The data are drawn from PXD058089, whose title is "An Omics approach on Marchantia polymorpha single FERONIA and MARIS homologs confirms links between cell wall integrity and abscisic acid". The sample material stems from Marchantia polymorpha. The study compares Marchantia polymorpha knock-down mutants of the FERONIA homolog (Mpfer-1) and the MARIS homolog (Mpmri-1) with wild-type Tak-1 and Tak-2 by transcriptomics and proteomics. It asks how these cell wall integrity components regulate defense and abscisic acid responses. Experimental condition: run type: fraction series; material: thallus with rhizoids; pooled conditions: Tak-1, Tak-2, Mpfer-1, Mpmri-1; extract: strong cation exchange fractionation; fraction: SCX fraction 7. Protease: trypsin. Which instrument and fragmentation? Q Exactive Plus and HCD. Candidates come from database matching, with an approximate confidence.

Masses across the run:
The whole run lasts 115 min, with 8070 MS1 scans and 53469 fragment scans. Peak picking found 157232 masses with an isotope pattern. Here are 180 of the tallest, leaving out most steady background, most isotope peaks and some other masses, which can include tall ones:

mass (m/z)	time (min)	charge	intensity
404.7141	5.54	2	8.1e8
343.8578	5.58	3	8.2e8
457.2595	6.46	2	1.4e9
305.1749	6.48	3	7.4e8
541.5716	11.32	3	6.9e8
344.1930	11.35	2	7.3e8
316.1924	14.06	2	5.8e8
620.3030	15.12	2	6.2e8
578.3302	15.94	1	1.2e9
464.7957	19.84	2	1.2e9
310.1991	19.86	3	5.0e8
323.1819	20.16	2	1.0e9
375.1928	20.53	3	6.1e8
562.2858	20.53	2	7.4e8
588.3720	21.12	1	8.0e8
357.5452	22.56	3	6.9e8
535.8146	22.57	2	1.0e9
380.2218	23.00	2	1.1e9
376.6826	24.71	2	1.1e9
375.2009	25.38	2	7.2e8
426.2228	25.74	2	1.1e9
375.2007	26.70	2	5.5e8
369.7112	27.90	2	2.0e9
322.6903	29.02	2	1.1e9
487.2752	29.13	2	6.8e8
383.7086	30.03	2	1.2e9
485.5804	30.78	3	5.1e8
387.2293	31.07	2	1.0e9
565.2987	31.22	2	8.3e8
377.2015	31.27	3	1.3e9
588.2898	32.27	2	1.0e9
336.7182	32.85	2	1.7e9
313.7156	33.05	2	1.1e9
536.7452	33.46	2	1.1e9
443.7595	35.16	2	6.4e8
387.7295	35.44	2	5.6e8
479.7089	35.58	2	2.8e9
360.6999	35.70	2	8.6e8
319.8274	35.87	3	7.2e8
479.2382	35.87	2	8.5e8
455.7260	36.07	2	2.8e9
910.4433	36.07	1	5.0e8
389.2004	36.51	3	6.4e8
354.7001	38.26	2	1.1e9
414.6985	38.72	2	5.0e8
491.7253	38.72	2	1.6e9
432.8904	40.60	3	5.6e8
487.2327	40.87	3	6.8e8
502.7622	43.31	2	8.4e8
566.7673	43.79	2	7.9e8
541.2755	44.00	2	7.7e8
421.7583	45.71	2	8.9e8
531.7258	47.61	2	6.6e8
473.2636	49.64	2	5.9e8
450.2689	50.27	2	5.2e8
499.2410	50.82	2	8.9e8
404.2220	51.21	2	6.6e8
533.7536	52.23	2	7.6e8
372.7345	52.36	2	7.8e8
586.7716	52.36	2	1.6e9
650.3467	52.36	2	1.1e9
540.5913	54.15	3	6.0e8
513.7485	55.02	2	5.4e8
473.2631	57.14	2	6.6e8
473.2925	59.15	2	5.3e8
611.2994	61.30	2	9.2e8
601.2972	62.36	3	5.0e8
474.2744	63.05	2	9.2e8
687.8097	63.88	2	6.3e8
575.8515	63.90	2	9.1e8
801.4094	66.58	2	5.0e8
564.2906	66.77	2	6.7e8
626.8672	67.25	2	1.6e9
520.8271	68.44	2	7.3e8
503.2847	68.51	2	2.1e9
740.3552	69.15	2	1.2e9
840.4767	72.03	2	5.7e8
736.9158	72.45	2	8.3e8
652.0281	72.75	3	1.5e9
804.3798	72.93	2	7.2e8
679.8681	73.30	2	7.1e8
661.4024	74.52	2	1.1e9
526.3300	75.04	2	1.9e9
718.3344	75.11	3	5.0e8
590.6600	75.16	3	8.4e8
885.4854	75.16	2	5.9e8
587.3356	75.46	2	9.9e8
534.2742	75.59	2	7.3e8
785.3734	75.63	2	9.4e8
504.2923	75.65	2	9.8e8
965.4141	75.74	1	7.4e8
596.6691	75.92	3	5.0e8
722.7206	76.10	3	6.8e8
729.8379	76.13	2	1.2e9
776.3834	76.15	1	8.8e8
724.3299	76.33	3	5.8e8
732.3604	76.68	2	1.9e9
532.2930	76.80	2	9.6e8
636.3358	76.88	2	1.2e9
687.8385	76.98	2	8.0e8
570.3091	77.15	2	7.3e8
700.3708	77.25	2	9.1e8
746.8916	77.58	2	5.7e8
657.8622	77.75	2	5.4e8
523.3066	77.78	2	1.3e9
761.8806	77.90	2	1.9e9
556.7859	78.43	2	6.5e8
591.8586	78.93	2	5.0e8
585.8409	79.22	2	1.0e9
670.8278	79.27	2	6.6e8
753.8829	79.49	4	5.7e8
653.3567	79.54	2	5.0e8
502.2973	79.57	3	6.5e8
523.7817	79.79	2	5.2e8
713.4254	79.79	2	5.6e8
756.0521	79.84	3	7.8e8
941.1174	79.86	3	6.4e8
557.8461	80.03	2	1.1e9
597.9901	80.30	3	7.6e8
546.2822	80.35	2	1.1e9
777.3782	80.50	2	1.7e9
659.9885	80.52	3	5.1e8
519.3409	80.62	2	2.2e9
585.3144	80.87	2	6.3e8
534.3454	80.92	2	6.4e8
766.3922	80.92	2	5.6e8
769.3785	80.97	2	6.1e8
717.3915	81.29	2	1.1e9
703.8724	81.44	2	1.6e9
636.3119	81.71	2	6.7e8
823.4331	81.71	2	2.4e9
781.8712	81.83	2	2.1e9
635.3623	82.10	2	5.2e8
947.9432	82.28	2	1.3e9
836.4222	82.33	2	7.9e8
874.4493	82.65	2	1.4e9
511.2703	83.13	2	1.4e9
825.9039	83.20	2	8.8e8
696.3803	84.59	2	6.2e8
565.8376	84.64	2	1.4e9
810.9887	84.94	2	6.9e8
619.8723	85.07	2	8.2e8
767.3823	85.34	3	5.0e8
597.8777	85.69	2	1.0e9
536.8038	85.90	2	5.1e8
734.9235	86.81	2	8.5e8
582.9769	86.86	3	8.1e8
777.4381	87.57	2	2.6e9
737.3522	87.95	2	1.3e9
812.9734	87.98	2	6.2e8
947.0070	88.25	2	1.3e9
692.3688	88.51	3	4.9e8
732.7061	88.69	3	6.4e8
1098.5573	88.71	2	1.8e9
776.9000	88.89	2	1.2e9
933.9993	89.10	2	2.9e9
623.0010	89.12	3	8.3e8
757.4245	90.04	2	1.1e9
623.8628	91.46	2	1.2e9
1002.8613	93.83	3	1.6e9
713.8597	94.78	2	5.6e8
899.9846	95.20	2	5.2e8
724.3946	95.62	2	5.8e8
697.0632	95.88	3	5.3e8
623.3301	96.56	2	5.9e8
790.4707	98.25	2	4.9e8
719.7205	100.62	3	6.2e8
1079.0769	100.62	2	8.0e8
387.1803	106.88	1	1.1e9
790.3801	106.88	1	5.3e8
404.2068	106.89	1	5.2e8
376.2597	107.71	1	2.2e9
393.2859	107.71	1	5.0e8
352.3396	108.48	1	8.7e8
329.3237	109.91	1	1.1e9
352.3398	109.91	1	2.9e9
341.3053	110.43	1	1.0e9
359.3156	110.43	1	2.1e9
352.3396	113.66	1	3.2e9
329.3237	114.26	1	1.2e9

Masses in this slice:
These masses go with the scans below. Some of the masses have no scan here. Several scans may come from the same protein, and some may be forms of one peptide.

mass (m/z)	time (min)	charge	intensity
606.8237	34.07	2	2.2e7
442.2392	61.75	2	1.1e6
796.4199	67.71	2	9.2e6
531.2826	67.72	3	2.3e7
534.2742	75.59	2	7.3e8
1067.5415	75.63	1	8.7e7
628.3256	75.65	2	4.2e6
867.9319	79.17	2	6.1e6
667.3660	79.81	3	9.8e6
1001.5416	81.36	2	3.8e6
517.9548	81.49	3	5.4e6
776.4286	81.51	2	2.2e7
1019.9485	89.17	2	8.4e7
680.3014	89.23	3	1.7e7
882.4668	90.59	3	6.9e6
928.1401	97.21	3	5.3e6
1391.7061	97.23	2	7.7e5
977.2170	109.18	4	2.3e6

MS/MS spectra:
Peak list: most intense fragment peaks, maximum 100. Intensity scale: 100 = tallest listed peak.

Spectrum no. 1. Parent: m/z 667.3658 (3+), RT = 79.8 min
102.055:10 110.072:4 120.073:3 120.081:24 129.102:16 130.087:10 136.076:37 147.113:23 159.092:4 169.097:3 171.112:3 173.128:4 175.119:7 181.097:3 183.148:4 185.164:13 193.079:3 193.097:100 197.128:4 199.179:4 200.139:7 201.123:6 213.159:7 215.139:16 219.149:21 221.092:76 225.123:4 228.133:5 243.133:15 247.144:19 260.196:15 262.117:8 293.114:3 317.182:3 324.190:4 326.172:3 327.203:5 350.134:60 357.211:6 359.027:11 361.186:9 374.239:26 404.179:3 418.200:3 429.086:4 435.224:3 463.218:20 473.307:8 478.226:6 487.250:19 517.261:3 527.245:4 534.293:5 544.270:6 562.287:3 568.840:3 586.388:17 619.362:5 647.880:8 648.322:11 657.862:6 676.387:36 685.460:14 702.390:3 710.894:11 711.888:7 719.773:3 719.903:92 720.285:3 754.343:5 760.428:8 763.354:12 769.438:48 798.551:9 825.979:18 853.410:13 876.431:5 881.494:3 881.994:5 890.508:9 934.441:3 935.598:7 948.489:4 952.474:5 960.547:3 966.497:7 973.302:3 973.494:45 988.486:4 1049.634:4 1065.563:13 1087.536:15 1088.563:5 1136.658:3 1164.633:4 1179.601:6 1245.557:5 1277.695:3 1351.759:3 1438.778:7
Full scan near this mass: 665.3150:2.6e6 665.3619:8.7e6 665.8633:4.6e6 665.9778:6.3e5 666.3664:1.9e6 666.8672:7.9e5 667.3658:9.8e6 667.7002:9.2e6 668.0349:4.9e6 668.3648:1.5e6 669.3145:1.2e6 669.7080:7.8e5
Ions assigned: 147.113: y1 +K, 260.196: y2 +L, 374.239: y3 +N, 473.307: y4 +V, 586.388: y5 +L, 685.460: y6 +V, 798.551: y7 +L, 935.598: y8 +H, 1049.634: y9 +N, 1136.658: y10 +S, 568.840: y10++, 619.362: y11++ +T, 647.880: y12++ +G, 1351.759: y13 +G, 676.387: y13++, 1438.778: y14 +S, 719.903: y14++, 769.438: y15++ +V, 825.979: y16++ +L, 890.508: y17++ +E, 221.092: b2 +GY, 350.134: b3 +E, 463.218: b4 +L, 562.287: b5 +V, 763.354: b8 +SGG, 129.102: y1-H2O, 130.087: y1-NH3, 357.211: y3-NH3, 710.894: y14-H2O++, 760.428: y15-H2O++, 881.494: y17-H2O++, 881.994: y17-NH3++, 544.270: b5-H2O, 193.097: a2, 435.224: a4, 534.293: a5, 185.164: LV-CO internal, 200.139: NL-CO internal, 213.159: LV internal, 215.139: EL-CO internal, 225.123: EL-H2O internal, 228.133: NL internal, 243.133: EL internal, 293.114: YE internal, 327.203: LVN internal, 102.055: imm E, 110.072: imm H, 136.076: imm Y
Proposed sequence: GYELVSGGTSNHLVLVNLK [99%]

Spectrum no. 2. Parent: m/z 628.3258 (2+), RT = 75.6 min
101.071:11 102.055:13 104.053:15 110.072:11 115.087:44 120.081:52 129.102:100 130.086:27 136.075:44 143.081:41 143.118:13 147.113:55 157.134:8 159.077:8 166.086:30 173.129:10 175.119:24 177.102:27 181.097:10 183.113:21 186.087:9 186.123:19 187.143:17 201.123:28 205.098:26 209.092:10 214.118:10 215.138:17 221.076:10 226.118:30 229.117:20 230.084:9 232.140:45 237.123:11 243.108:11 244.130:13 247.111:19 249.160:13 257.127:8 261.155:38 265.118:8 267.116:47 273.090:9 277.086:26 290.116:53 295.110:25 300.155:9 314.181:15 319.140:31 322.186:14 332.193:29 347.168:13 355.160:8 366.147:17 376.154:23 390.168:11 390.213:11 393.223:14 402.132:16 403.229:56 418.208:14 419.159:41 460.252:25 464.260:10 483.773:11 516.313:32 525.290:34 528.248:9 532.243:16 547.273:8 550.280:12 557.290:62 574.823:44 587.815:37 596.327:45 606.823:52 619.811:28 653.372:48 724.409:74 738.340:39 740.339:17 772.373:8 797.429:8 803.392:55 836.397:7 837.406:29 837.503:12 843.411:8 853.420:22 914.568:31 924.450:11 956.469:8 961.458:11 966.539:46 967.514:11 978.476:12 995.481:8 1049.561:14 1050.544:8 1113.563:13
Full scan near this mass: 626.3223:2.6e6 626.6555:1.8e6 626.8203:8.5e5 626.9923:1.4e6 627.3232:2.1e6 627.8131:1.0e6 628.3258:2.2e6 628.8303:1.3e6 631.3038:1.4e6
Ions assigned: 147.113: y1 +K, 261.155: y2 +N, 332.193: y3 +A, 403.229: y4 +A, 516.313: y5 +I, 653.372: y6 +H, 724.409: y7 +A, 966.539: y9 +EL, 483.773: y9++, 1113.563: y10 +M[Oxidation], 557.290: y10++, 143.081: b1 +[Carbamyl]-V, 290.116: b2 +M[Oxidation], 419.159: b3 +E, 532.243: b4 +L, 740.339: b6 +AH, 853.420: b7 +I, 129.102: y1-H2O, 130.086: y1-NH3, 244.130: y2-NH3, 314.181: y3-H2O, 525.290: y10-CH4SO++, 226.118: b2-CH4SO, 355.160: b3-CH4SO, 418.208: b7-H2O++, 115.087: a1, 596.327: prec-CH4SO++, 619.811: prec-NH3++, 322.186: LAH internal, 390.168: M[Oxidation]EL internal, 393.223: AHIA internal, 102.055: imm E, 104.053: imm M, 110.072: imm H
Proposed sequence: [Carbamyl]-VM[Oxidation]ELAHIAANK [90%]

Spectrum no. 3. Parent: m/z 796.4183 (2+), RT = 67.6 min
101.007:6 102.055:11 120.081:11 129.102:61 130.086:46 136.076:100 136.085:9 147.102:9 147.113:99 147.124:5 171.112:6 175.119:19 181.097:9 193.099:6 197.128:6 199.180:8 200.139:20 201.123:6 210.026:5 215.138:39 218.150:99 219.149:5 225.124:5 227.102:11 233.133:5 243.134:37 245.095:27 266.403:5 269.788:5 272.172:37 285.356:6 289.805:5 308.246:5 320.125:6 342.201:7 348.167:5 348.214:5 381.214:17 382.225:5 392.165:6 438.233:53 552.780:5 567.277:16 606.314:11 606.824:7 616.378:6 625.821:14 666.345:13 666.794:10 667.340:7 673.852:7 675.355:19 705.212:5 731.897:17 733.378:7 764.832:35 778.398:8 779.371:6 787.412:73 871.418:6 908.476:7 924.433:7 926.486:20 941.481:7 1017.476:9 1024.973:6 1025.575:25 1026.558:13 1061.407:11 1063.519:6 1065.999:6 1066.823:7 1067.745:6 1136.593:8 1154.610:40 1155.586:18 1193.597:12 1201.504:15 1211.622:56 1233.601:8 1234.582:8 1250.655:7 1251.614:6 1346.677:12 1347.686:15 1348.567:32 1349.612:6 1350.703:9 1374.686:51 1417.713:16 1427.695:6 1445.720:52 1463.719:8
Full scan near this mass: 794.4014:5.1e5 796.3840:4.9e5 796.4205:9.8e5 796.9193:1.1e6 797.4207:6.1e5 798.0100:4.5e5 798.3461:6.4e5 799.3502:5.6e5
Ions assigned: 147.113: y1 +K, 218.150: y2 +A, 381.214: y3 +Y, 438.233: y4 +G, 567.277: y5 +E, 666.345: y6 +V, 924.433: y8 +EE, 1193.597: y10 +LR, 625.821: y11++ +G, 675.355: y12++ +V, 731.897: y13++ +I, 243.134: b2 +EI, 342.201: b3 +V, 926.486: b8, 1025.575: b9 +V, 1154.610: b10 +E, 1211.622: b11 +G, 606.314: b11++, 1374.686: b12 +Y, 1445.720: b13 +A, 129.102: y1-H2O, 130.086: y1-NH3, 200.139: y2-H2O, 201.123: y2-NH3, 1063.519: y9-NH3, 1233.601: y11-NH3, 225.124: b2-H2O, 908.476: b8-H2O, 1136.593: b10-H2O, 1427.695: b13-H2O, 102.055: a1, 215.138: a2, 787.412: prec-H2O++, 171.112: GL internal, 136.076: imm Y
Proposed sequence: EIVGLREEVEGYAK [99%]

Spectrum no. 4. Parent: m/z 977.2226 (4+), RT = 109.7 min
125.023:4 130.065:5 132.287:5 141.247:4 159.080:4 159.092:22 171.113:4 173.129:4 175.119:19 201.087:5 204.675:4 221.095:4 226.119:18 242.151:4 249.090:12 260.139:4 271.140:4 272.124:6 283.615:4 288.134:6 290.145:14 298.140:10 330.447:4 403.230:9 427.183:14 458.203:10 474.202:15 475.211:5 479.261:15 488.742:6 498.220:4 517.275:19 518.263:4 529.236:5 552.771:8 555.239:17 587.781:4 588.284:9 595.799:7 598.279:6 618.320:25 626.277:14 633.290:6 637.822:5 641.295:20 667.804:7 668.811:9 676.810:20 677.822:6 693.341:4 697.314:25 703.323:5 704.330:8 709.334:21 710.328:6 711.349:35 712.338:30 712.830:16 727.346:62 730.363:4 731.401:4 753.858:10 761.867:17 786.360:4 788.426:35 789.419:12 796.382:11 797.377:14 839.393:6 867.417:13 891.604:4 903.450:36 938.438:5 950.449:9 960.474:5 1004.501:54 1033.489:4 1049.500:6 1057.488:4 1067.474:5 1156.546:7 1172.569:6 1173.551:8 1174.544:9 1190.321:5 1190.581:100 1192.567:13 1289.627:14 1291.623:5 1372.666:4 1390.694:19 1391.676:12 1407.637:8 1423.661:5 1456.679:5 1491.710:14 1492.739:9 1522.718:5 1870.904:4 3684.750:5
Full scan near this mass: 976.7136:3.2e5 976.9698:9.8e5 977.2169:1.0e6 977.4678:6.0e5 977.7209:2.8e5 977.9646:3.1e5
Ions assigned: no ion series assigned
Proposed sequence: unidentified

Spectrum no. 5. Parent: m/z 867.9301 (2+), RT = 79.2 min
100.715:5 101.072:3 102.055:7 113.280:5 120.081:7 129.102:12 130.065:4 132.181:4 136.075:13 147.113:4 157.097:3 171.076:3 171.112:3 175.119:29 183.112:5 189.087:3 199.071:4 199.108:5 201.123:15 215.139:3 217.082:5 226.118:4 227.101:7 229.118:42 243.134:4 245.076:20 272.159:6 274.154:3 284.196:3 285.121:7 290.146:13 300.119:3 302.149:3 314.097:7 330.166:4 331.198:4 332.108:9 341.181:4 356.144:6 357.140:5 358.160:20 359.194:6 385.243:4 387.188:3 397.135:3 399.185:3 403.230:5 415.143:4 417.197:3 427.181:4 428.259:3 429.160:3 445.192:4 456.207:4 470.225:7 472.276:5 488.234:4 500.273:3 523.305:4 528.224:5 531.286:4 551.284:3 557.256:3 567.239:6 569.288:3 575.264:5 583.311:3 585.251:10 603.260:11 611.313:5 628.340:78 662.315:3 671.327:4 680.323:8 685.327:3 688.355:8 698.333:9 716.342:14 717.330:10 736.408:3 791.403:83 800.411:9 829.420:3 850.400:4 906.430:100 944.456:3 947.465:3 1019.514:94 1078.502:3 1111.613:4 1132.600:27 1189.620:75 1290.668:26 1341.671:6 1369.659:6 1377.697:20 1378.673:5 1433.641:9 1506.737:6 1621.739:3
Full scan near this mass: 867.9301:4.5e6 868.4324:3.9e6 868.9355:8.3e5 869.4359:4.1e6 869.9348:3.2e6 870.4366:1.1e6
Ions assigned: 175.119: y1 +R, 290.146: y2 +D, 403.230: y3 +I, 531.286: y4 +Q, 628.340: y5 +P, 791.403: y6 +Y, 906.430: y7 +D, 1019.514: y8 +I, 1132.600: y9 +L, 1189.620: y10 +G, 1290.668: y11 +T, 1377.697: y12 +S, 1506.737: y13 +E, 229.118: b2 +LD, 358.160: b3 +E, 445.192: b4 +S, 603.260: b6 +TG, 716.342: b7 +L, 944.456: b9 +ID, 611.313: y5-NH3, 427.181: b4-H2O, 528.224: b5-H2O, 585.251: b6-H2O, 698.333: b7-H2O, 201.123: a2, 330.166: a3, 417.197: a4, 575.264: a6, 688.355: a7, 171.076: ST-H2O internal, 171.112: GL internal, 189.087: ST internal, 199.071: ES-H2O internal, 217.082: ES internal, 226.118: PQ internal, 245.076: DE internal, 272.159: TGL internal, 284.196: GLI internal, 314.097: DES-H2O internal, 332.108: DES internal, 359.194: STGL internal, 385.243: TGLI internal, 101.072: imm Q, 102.055: imm E, 136.075: imm Y
Proposed sequence: LDESTGLIDYPQIDR [99%]

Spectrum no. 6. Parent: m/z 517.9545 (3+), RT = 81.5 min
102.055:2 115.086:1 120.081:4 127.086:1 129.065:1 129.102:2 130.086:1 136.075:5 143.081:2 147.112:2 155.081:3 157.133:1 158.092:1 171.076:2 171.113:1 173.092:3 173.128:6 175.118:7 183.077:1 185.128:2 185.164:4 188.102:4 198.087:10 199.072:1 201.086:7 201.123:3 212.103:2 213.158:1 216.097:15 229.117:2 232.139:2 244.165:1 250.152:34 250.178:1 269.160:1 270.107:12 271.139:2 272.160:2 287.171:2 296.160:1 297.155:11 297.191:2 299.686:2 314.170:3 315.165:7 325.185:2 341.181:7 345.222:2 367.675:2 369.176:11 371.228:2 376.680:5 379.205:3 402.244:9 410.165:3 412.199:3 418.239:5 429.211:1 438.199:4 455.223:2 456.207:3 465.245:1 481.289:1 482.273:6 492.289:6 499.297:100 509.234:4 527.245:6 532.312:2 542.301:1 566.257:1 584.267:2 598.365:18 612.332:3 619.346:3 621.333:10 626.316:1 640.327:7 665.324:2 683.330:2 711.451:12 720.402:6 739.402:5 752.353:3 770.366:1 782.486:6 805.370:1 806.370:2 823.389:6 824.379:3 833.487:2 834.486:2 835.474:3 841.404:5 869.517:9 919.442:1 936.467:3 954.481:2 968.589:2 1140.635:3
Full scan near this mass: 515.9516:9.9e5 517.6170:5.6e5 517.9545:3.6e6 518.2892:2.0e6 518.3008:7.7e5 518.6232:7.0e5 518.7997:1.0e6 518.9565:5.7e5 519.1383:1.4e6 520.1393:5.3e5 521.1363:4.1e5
Ions assigned: 175.118: y1 +R, 345.222: y3 +GI, 402.244: y4 +G, 499.297: y5 +P, 250.152: y5++, 598.365: y6 +V, 299.686: y6++, 711.451: y7 +L, 782.486: y8 +A, 869.517: y9 +S, 968.589: y10 +V, 1140.635: y12 +GD, 619.346: y13++ +P, 216.097: b2 +NT, 315.165: b3 +V, 584.267: b6 +PGD, 683.330: b7 +V, 770.366: b8 +S, 841.404: b9 +A, 954.481: b10 +L, 158.092: y1-NH3, 482.273: y5-NH3, 198.087: b2-H2O, 199.072: b2-NH3, 297.155: b3-H2O, 566.257: b6-H2O, 665.324: b7-H2O, 752.353: b8-H2O, 823.389: b9-H2O, 824.379: b9-NH3, 936.467: b10-H2O, 188.102: a2, 287.171: a3, 127.086: PG-CO internal, 155.081: PG internal, 157.133: AL-CO internal, 171.113: GI internal, 173.128: TV-CO internal, 185.128: AL internal, 185.164: LV-CO internal, 201.123: TV internal, 212.103: PGG internal, 213.158: LV internal, 270.107: PGD internal, 272.160: SAL internal, 325.185: PGGI internal, 369.176: VPGD internal, 371.228: VSAL internal, 456.207: PGDVS internal, 527.245: PGDVSA internal
Proposed sequence: NTVPGDVSALVPGGIR [98%]

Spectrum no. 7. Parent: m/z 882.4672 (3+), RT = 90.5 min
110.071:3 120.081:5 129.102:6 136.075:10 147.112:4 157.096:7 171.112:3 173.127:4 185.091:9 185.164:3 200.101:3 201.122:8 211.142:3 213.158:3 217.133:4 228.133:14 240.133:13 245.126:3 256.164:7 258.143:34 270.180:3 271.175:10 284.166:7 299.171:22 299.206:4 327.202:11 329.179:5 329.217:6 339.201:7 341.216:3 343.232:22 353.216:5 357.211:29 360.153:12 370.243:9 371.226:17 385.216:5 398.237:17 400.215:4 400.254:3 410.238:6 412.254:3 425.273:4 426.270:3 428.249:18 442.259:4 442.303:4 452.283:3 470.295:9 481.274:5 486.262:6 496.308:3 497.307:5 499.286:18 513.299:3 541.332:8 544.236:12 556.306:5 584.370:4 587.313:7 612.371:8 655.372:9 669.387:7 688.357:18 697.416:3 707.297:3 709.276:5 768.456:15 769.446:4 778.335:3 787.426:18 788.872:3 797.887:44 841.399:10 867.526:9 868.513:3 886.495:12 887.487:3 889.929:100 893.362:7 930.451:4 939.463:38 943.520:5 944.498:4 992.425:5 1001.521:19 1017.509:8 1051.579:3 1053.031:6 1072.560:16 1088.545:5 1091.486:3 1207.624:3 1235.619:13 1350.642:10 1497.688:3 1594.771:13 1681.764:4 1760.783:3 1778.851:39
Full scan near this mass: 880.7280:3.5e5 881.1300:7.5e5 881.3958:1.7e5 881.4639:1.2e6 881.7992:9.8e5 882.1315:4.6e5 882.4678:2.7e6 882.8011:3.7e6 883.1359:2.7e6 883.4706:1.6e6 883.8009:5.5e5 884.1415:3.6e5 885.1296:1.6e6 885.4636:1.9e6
Ions assigned: 147.112: y1 +K, 385.216: y3 +TH, 486.262: y4 +T, 587.313: y5 +T, 688.357: y6 +T, 787.426: y7 +V, 886.495: y8 +V, 1001.521: y9 +D, 1072.560: y10 +A, 1235.619: y11 +Y, 1350.642: y12 +D, 1594.771: y14 +PF, 797.887: y14++, 841.399: y15++ +S, 1778.851: y16 +P, 889.929: y16++, 939.463: y17++ +V, 1017.509: y19++ +GV, 1053.031: y20++ +A, 1088.545: y21++ +A, 201.122: b2 +IS, 258.143: b3 +G, 371.226: b4 +L, 470.295: b5 +V, 541.332: b6 +A, 612.371: b7 +A, 669.387: b8 +G, 768.456: b9 +V, 867.526: b10 +V, 129.102: y1-H2O, 930.451: y17-H2O++, 240.133: b3-H2O, 353.216: b4-H2O, 452.283: b5-H2O, 173.127: a2, 343.232: a4, 442.303: a5, 584.370: a7, 157.096: GV internal, 171.112: GL internal, 185.091: PS internal, 185.164: LV-CO internal, 200.101: AAG internal, 213.158: LV internal, 217.133: PF-CO internal, 228.133: AGV internal, 245.126: PF internal, 256.164: GVV internal, 270.180: GLV internal, 299.171: VAAG internal, 327.202: AGVV internal, 341.216: GLVA internal, 357.211: SGLV internal, 360.153: PFD internal, 544.236: PSPFD internal, 707.297: PSPFDY internal, 709.276: PFDYAD internal, 110.071: imm H, 120.081: imm F, 136.075: imm Y
Proposed sequence: ISGLVAAGVVPSPFDYADVVTTTTHK [99%]

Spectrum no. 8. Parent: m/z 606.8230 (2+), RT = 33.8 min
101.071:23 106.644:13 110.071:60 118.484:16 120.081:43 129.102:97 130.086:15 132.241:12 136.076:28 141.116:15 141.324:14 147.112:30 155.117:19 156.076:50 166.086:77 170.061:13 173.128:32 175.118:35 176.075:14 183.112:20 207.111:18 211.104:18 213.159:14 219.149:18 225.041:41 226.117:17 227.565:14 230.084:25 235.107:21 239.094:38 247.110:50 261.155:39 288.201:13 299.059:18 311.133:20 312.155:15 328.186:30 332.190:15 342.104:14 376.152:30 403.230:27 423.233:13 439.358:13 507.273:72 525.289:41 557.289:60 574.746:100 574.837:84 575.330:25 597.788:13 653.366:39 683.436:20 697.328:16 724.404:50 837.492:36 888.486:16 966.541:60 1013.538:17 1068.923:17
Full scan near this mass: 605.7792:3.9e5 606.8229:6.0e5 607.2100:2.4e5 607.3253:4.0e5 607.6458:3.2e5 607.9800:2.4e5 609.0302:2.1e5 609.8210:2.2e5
Relative to scan 2, the neutral mass is about 43.01 Da lighter. The peaks in common include that scan's y1, y2, y3, y4, y6, y7, y9 and y10++. Moved by the same mass: scan 2's b2 to 247.110, b3 to 376.152, b6 to 697.328.
Ions assigned: 147.112: y1 +K, 261.155: y2 +N, 332.190: y3 +A, 403.230: y4 +A, 653.366: y6 +HI, 724.404: y7 +A, 837.492: y8 +L, 966.541: y9 +E, 557.289: y10++ +M[Oxidation], 247.110: b2 +VM[Oxidation], 376.152: b3 +E, 697.328: b6 +LAH, 129.102: y1-H2O, 130.086: y1-NH3, 525.289: y10-CH4SO++, 183.112: b2-CH4SO, 312.155: b3-CH4SO, 888.486: b9-CH4SO, 110.071: imm H
Proposed sequence: VM[Oxidation]ELAHIAANK [99%]

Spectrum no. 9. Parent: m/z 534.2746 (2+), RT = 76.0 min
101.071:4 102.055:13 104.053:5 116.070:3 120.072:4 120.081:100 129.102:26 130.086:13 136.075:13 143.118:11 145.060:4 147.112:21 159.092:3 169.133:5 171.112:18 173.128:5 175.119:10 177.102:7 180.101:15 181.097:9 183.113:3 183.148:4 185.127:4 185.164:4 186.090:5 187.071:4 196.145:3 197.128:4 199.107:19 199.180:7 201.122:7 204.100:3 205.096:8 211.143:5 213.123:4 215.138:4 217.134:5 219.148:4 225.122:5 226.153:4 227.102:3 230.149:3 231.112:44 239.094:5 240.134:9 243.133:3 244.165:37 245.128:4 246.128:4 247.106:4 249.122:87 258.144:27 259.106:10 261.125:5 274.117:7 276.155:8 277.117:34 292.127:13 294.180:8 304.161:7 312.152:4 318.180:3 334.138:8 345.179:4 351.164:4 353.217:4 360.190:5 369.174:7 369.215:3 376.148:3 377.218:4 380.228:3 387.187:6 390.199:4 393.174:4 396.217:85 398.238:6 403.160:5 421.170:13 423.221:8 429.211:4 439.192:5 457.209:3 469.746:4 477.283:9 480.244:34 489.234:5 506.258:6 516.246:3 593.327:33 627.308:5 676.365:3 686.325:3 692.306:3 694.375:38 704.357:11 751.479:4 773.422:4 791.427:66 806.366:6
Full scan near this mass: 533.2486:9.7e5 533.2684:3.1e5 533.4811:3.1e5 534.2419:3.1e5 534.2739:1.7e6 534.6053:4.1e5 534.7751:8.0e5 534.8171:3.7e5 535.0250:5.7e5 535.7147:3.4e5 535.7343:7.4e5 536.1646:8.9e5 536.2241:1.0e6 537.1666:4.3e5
Ions assigned: 147.112: y1 +K, 276.155: y2 +E, 423.221: y3 +F, 480.244: y4 +G, 593.327: y5 +I, 694.375: y6 +T, 791.427: y7 +P, 396.217: y7++, 277.117: b2 +EF, 129.102: y1-H2O, 130.086: y1-NH3, 258.144: y2-H2O, 676.365: y6-H2O, 773.422: y7-H2O, 259.106: b2-H2O, 457.209: b4-H2O, 627.308: b6-H2O, 102.055: a1, 249.122: a2, 143.118: IG-CO internal, 171.112: IG internal, 177.102: GF-CO internal, 181.097: PT-H2O internal, 197.128: TI-H2O internal, 199.107: PT internal, 205.096: GF internal, 215.138: TI internal, 217.134: FP-CO internal, 245.128: FP internal, 318.180: IGF internal, 334.138: GFE internal, 120.081: imm F
Proposed sequence: EFPTIGFEK [99%]

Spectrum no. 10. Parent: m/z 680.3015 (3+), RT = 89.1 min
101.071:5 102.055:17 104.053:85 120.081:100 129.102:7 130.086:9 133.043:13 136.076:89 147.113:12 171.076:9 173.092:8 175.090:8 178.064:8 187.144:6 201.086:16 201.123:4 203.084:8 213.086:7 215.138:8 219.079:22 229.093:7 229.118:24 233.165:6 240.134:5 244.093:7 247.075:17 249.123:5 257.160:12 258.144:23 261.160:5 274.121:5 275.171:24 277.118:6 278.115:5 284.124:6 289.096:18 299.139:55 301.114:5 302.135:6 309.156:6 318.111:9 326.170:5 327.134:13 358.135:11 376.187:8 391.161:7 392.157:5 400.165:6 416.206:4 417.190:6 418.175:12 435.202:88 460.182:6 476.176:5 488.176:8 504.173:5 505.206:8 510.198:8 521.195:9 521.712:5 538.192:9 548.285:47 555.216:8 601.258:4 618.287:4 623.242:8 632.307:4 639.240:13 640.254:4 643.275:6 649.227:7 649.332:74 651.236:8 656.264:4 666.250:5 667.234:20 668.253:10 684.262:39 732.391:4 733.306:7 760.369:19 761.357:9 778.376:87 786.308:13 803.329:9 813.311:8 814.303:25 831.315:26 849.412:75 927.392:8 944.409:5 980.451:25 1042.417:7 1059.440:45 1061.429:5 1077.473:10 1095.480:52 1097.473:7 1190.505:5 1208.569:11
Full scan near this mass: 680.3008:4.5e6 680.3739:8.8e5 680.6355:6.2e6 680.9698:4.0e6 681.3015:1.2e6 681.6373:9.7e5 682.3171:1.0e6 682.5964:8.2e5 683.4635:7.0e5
Ions assigned: 147.113: y1 +K, 275.171: y2 +Q, 435.202: y3 +C[Carbamidomethyl], 548.285: y4 +L, 649.332: y5 +T, 778.376: y6 +E, 849.412: y7 +A, 980.451: y8 +M, 1095.480: y9 +D, 1208.569: y10 +I, 327.134: b2 +YY, 555.216: b5 +GGN, 684.262: b6 +E, 944.409: b8 +FI, 1059.440: b9 +D, 129.102: y1-H2O, 130.086: y1-NH3, 257.160: y2-H2O, 258.144: y2-NH3, 417.190: y3-H2O, 418.175: y3-NH3, 632.307: y5-NH3, 760.369: y6-H2O, 416.206: y7-H2O++, 1077.473: y9-H2O, 538.192: b5-NH3, 666.250: b6-H2O, 667.234: b6-NH3, 813.311: b7-H2O, 814.303: b7-NH3, 927.392: b8-NH3, 1042.417: b9-NH3, 299.139: a2, 656.264: a6, 173.092: AE-CO internal, 175.090: MA-CO internal, 187.144: TL-CO internal, 201.086: AE internal, 201.123: ID-CO internal, 203.084: MA internal, 215.138: TL internal, 219.079: DM-CO internal, 229.093: GGN internal, 229.118: ID internal, 233.165: FI-CO internal, 244.093: NE internal, 247.075: DM internal, 249.123: EF-CO internal, 261.160: FI internal, 274.121: LC[Carbamidomethyl] internal, 277.118: EF internal, 278.115: YGG internal, 284.124: AET-H2O internal, 289.096: C[Carbamidomethyl]Q internal, 301.114: GNE internal, 302.135: AET internal, 318.111: DMA internal, 358.135: GGNE internal, 376.187: FID internal, 391.161: NEF internal, 392.157: YGGN internal, 101.071: imm Q, 102.055: imm E, 104.053: imm M, 120.081: imm F, 133.043: imm C(cam), 136.076: imm Y
Proposed sequence: YYGGNEFIDMAETLC[Carbamidomethyl]QK [99%]

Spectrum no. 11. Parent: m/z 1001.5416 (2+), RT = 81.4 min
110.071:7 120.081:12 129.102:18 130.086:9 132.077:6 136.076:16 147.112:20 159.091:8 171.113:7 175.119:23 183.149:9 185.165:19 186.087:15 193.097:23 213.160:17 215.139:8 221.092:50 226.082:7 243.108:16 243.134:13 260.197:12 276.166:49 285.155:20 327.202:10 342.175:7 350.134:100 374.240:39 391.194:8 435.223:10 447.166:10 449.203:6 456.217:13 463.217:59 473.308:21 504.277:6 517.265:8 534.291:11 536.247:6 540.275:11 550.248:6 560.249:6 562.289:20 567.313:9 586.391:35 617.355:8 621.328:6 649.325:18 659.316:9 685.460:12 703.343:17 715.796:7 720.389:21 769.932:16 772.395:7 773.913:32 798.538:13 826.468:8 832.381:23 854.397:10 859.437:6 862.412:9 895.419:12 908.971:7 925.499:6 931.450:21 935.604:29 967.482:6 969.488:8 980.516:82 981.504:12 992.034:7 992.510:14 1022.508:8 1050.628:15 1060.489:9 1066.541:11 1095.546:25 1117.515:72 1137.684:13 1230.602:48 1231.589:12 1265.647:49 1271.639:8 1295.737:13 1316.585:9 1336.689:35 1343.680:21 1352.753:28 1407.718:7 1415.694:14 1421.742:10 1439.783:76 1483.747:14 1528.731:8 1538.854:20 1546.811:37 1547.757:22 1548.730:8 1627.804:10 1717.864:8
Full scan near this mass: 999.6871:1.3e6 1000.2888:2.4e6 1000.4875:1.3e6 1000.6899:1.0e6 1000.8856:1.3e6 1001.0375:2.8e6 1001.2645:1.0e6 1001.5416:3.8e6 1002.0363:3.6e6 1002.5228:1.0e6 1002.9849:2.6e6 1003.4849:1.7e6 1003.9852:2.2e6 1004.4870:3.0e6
Ions assigned: 147.112: y1 +K, 260.197: y2 +L, 374.240: y3 +N, 473.308: y4 +V, 586.391: y5 +L, 685.460: y6 +V, 798.538: y7 +L, 935.604: y8 +H, 1050.628: y9 +N[Deamidated], 1295.737: y12 +GTS, 1352.753: y13 +G, 1439.783: y14 +S, 720.389: y14++, 1538.854: y15 +V, 769.932: y15++, 826.468: y16++ +L, 221.092: b2 +GY, 350.134: b3 +E, 463.217: b4 +L, 562.289: b5 +V, 649.325: b6 +S, 129.102: y1-H2O, 130.086: y1-NH3, 193.097: a2, 435.223: a4, 534.291: a5, 621.328: a6, 992.034: prec-H2O++, 185.165: LV-CO internal, 213.160: LV internal, 215.139: EL-CO internal, 243.134: EL internal, 327.202: LVN internal, 110.071: imm H, 136.076: imm Y
Proposed sequence: GYELVSGGTSN[Deamidated]HLVLVNLK as its M+1 isotope [90%]

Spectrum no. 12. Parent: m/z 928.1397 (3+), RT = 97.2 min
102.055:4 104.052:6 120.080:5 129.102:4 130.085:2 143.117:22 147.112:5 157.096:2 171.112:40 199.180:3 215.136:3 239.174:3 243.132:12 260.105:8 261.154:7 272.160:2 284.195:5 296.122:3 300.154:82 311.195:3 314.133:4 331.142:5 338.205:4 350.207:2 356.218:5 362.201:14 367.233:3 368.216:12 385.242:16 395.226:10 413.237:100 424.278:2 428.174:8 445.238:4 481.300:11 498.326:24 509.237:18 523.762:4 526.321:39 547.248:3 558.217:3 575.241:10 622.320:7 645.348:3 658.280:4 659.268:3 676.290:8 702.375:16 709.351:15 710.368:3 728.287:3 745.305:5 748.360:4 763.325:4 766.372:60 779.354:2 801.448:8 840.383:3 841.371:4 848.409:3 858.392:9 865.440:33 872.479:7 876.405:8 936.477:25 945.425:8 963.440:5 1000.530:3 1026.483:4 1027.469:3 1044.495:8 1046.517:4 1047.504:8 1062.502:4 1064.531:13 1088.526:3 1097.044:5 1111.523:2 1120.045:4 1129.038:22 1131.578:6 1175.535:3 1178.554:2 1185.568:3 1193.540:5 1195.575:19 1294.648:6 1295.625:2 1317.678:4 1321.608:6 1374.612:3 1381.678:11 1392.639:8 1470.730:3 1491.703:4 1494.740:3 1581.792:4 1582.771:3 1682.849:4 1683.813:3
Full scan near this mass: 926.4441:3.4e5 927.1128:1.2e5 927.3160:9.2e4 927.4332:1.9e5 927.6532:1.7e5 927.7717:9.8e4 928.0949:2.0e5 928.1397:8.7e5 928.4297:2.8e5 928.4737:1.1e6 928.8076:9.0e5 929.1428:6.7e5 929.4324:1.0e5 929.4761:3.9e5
Ions assigned: 147.112: y1 +K, 261.154: y2 +N, 362.201: y3 +T, 509.237: y4 +M[Oxidation], 622.320: y5 +I, 709.351: y6 +S, 766.372: y7 +G, 865.440: y8 +V, 936.477: y9 +A, 1064.531: y10 +Q, 1195.575: y11 +M, 1294.648: y12 +V, 1381.678: y13 +S, 1581.792: y15 +SL, 1682.849: y16 +T, 1129.038: y21++, 171.112: b2 +GL, 300.154: b3 +E, 413.237: b4 +L, 526.321: b5 +I, 129.102: y1-H2O, 130.085: y1-NH3, 445.238: y4-CH4SO, 645.348: y6-CH4SO, 702.375: y7-CH4SO, 748.360: y7-H2O, 801.448: y8-CH4SO, 848.409: y8-NH3, 872.479: y9-CH4SO, 1000.530: y10-CH4SO, 1046.517: y10-H2O, 1047.504: y10-NH3, 523.762: y10-H2O++, 1131.578: y11-CH4SO, 1178.554: y11-NH3, 1317.678: y13-CH4SO, 1097.044: y21-CH4SO++, 395.226: b4-H2O, 1470.730: b14-H2O, 143.117: a2, 272.160: a3, 385.242: a4, 498.326: a5, 157.096: VG internal, 215.136: LE-CO internal, 243.132: LE internal, 260.105: MQ internal, 296.122: PSE-H2O internal, 314.133: PSE internal, 331.142: MQA internal, 338.205: LEL-H2O internal, 356.218: LEL internal, 428.174: PSEN internal, 575.241: PSENF internal, 676.290: PSENFT internal, 102.055: imm E, 104.052: imm M, 120.080: imm F
Proposed sequence: GLELIPSENFTSLSVMQAVGSIM[Oxidation]TNK [99%]

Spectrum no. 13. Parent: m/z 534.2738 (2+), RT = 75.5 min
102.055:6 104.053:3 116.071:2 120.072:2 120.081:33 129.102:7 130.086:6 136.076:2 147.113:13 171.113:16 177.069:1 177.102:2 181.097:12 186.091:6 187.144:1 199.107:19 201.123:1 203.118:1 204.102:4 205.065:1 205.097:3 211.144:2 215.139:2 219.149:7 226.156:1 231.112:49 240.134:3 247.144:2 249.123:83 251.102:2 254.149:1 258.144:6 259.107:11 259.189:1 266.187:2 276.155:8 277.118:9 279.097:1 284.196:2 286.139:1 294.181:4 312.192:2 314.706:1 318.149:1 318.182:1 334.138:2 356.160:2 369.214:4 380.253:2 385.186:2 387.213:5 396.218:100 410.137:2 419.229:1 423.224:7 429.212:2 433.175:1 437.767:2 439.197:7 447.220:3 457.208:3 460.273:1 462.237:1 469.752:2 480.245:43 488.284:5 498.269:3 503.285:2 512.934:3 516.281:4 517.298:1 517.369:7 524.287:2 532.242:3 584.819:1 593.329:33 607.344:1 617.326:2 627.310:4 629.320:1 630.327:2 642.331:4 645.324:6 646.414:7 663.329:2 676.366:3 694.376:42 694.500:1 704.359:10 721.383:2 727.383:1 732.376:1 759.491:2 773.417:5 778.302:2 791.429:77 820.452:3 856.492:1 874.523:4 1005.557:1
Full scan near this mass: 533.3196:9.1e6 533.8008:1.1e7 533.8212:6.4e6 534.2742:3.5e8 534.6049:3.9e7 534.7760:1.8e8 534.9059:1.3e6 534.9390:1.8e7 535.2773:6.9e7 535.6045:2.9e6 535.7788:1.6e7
The same precursor as scan 9. Recurring here: scan 9's y1, y2, y3, y4, y5, y6, y7 and y7++.
Ions assigned: 147.113: y1 +K, 276.155: y2 +E, 423.224: y3 +F, 480.245: y4 +G, 593.329: y5 +I, 694.376: y6 +T, 791.429: y7 +P, 396.218: y7++, 469.752: y8++ +F, 277.118: b2 +EF, 645.324: b6, 129.102: y1-H2O, 130.086: y1-NH3, 258.144: y2-H2O, 462.237: y4-H2O, 676.366: y6-H2O, 773.417: y7-H2O, 387.213: y7-H2O++, 259.107: b2-H2O, 356.160: b3-H2O, 457.208: b4-H2O, 627.310: b6-H2O, 102.055: a1, 249.123: a2, 617.326: a6, 171.113: IG internal, 177.102: GF-CO internal, 181.097: PT-H2O internal, 187.144: TI-CO internal, 199.107: PT internal, 205.097: GF internal, 215.139: TI internal, 294.181: PTI-H2O internal, 312.192: PTI internal, 318.182: IGF internal, 334.138: GFE internal, 369.214: PTIG internal, 419.229: TIGF internal, 447.220: IGFE internal, 516.281: PTIGF internal, 120.081: imm F
Proposed sequence: EFPTIGFEK [99%]

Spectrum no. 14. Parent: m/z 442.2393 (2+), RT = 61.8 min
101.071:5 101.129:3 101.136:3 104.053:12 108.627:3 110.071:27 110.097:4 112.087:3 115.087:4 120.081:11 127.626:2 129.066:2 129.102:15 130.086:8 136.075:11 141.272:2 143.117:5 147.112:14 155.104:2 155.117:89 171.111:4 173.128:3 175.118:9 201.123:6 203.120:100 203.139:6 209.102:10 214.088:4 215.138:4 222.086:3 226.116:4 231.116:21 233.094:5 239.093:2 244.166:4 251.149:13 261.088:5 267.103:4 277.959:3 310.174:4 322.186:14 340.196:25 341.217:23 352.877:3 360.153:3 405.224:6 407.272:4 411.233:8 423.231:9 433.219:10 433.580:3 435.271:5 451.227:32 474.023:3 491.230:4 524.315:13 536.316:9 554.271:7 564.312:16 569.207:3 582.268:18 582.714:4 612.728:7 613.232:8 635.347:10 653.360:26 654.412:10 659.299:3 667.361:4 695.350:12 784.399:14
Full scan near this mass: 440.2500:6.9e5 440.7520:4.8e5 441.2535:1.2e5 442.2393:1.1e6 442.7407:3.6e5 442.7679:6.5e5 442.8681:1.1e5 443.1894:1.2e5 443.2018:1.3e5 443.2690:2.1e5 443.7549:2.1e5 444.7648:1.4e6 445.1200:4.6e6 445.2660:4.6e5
Ions assigned: 203.139: y2 +IA, 340.196: y3 +H, 411.233: y4 +A, 524.315: y5 +L, 653.360: y6 +E, 784.399: y7 +M, 231.116: b2 +VM, 360.153: b3 +E, 322.186: y3-H2O, 635.347: y6-H2O, 203.120: a2, 435.271: LAHI internal, 451.227: ELAH internal, 104.053: imm M, 110.071: imm H
Proposed sequence: VMELAHIA [99%]

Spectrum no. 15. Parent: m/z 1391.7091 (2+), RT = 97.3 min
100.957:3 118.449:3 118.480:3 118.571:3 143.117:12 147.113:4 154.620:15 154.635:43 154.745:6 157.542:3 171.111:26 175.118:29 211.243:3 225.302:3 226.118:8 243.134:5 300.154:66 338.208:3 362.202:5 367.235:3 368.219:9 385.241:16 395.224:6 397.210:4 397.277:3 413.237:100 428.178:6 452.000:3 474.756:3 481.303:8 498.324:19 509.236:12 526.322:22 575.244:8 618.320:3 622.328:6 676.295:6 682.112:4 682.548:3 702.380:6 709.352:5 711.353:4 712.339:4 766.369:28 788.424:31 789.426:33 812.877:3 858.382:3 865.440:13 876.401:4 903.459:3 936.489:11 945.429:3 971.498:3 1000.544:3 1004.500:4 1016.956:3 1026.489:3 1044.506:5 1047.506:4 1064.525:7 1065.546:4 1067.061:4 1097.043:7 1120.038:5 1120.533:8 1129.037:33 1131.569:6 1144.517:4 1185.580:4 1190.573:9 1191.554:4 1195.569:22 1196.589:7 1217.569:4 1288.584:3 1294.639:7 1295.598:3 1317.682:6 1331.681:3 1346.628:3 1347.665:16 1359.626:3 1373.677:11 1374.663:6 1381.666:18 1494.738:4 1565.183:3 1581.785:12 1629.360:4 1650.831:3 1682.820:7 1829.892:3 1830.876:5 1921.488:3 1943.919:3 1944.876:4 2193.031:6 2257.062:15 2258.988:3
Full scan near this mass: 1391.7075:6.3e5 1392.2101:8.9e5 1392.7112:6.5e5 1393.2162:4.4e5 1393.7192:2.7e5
Same neutral mass as scan 12, in a different charge state and at about the same time. Shared peaks include that scan's y9, y10, y11, y12, y13, y15, y16 and y21++.
Ions assigned: 147.113: y1 +K, 362.202: y3 +TN, 509.236: y4 +M[Oxidation], 622.328: y5 +I, 709.352: y6 +S, 766.369: y7 +G, 865.440: y8 +V, 936.489: y9 +A, 1064.525: y10 +Q, 1195.569: y11 +M, 1294.639: y12 +V, 1381.666: y13 +S, 1494.738: y14 +L, 1581.785: y15 +S, 1682.820: y16 +T, 1829.892: y17 +F, 1943.919: y18 +N, 2257.062: y21 +PSE, 1129.037: y21++, 1185.580: y22++ +I, 171.111: b2 +GL, 300.154: b3 +E, 413.237: b4 +L, 526.322: b5 +I, 1047.506: y10-NH3, 1131.569: y11-CH4SO, 1097.043: y21-CH4SO++, 1120.038: y21-H2O++, 1120.533: y21-NH3++, 395.224: b4-H2O, 143.117: a2, 385.241: a4, 498.324: a5, 243.134: LE internal, 428.178: PSEN internal, 575.244: PSENF internal
Proposed sequence: GLELIPSENFTSLSVMQAVGSIM[Oxidation]TNK [99%]

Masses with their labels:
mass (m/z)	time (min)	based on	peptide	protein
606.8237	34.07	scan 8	VM[Oxidation]ELAHIAANK	Serine hydroxymethyltransferase (A0A176WEH5)
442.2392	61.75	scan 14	VMELAHIA	Serine hydroxymethyltransferase (A0A176WEH5)
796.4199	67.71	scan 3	EIVGLREEVEGYAK	Serine hydroxymethyltransferase (A0A176WEH5)
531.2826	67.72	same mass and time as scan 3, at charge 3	EIVGLREEVEGYAK	Serine hydroxymethyltransferase (A0A176WEH5)
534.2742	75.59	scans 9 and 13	EFPTIGFEK	Serine hydroxymethyltransferase (A0A176WEH5)
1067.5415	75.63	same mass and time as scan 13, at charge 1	EFPTIGFEK	Serine hydroxymethyltransferase (A0A176WEH5)
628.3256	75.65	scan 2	[Carbamyl]-VM[Oxidation]ELAHIAANK	Serine hydroxymethyltransferase (A0A176WEH5)
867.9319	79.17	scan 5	LDESTGLIDYPQIDR	Serine hydroxymethyltransferase (A0A176WEH5)
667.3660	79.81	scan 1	GYELVSGGTSNHLVLVNLK	Serine hydroxymethyltransferase (A0A176WEH5)
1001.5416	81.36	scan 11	GYELVSGGTSN[Deamidated]HLVLVNLK as its M+1 isotope	Serine hydroxymethyltransferase (A0A176WEH5)
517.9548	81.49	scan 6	NTVPGDVSALVPGGIR	Serine hydroxymethyltransferase (A0A176WEH5)
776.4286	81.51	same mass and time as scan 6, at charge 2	NTVPGDVSALVPGGIR	Serine hydroxymethyltransferase (A0A176WEH5)
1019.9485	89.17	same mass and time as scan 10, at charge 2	YYGGNEFIDMAETLC[Carbamidomethyl]QK	Serine hydroxymethyltransferase (A0A176WEH5)
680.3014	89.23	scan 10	YYGGNEFIDMAETLC[Carbamidomethyl]QK	Serine hydroxymethyltransferase (A0A176WEH5)
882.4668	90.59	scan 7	ISGLVAAGVVPSPFDYADVVTTTTHK	Serine hydroxymethyltransferase (A0A176WEH5)
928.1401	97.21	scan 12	GLELIPSENFTSLSVMQAVGSIM[Oxidation]TNK	Serine hydroxymethyltransferase (A0A176WEH5)
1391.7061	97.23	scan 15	GLELIPSENFTSLSVMQAVGSIM[Oxidation]TNK	Serine hydroxymethyltransferase (A0A176WEH5)
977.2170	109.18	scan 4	no label	-

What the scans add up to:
- Scans 1, 2, 3, 5, 6, 7, 8, 9, 10, 11, 12, 13, 14 and 15: 10 peptides of Serine hydroxymethyltransferase (AXG93_3384s1220, A0A176WEH5). These scans cover residues 83-108, 118-134, 210-224, 268-293, 381-399, 411-437 and 495-517 of its 524 residues.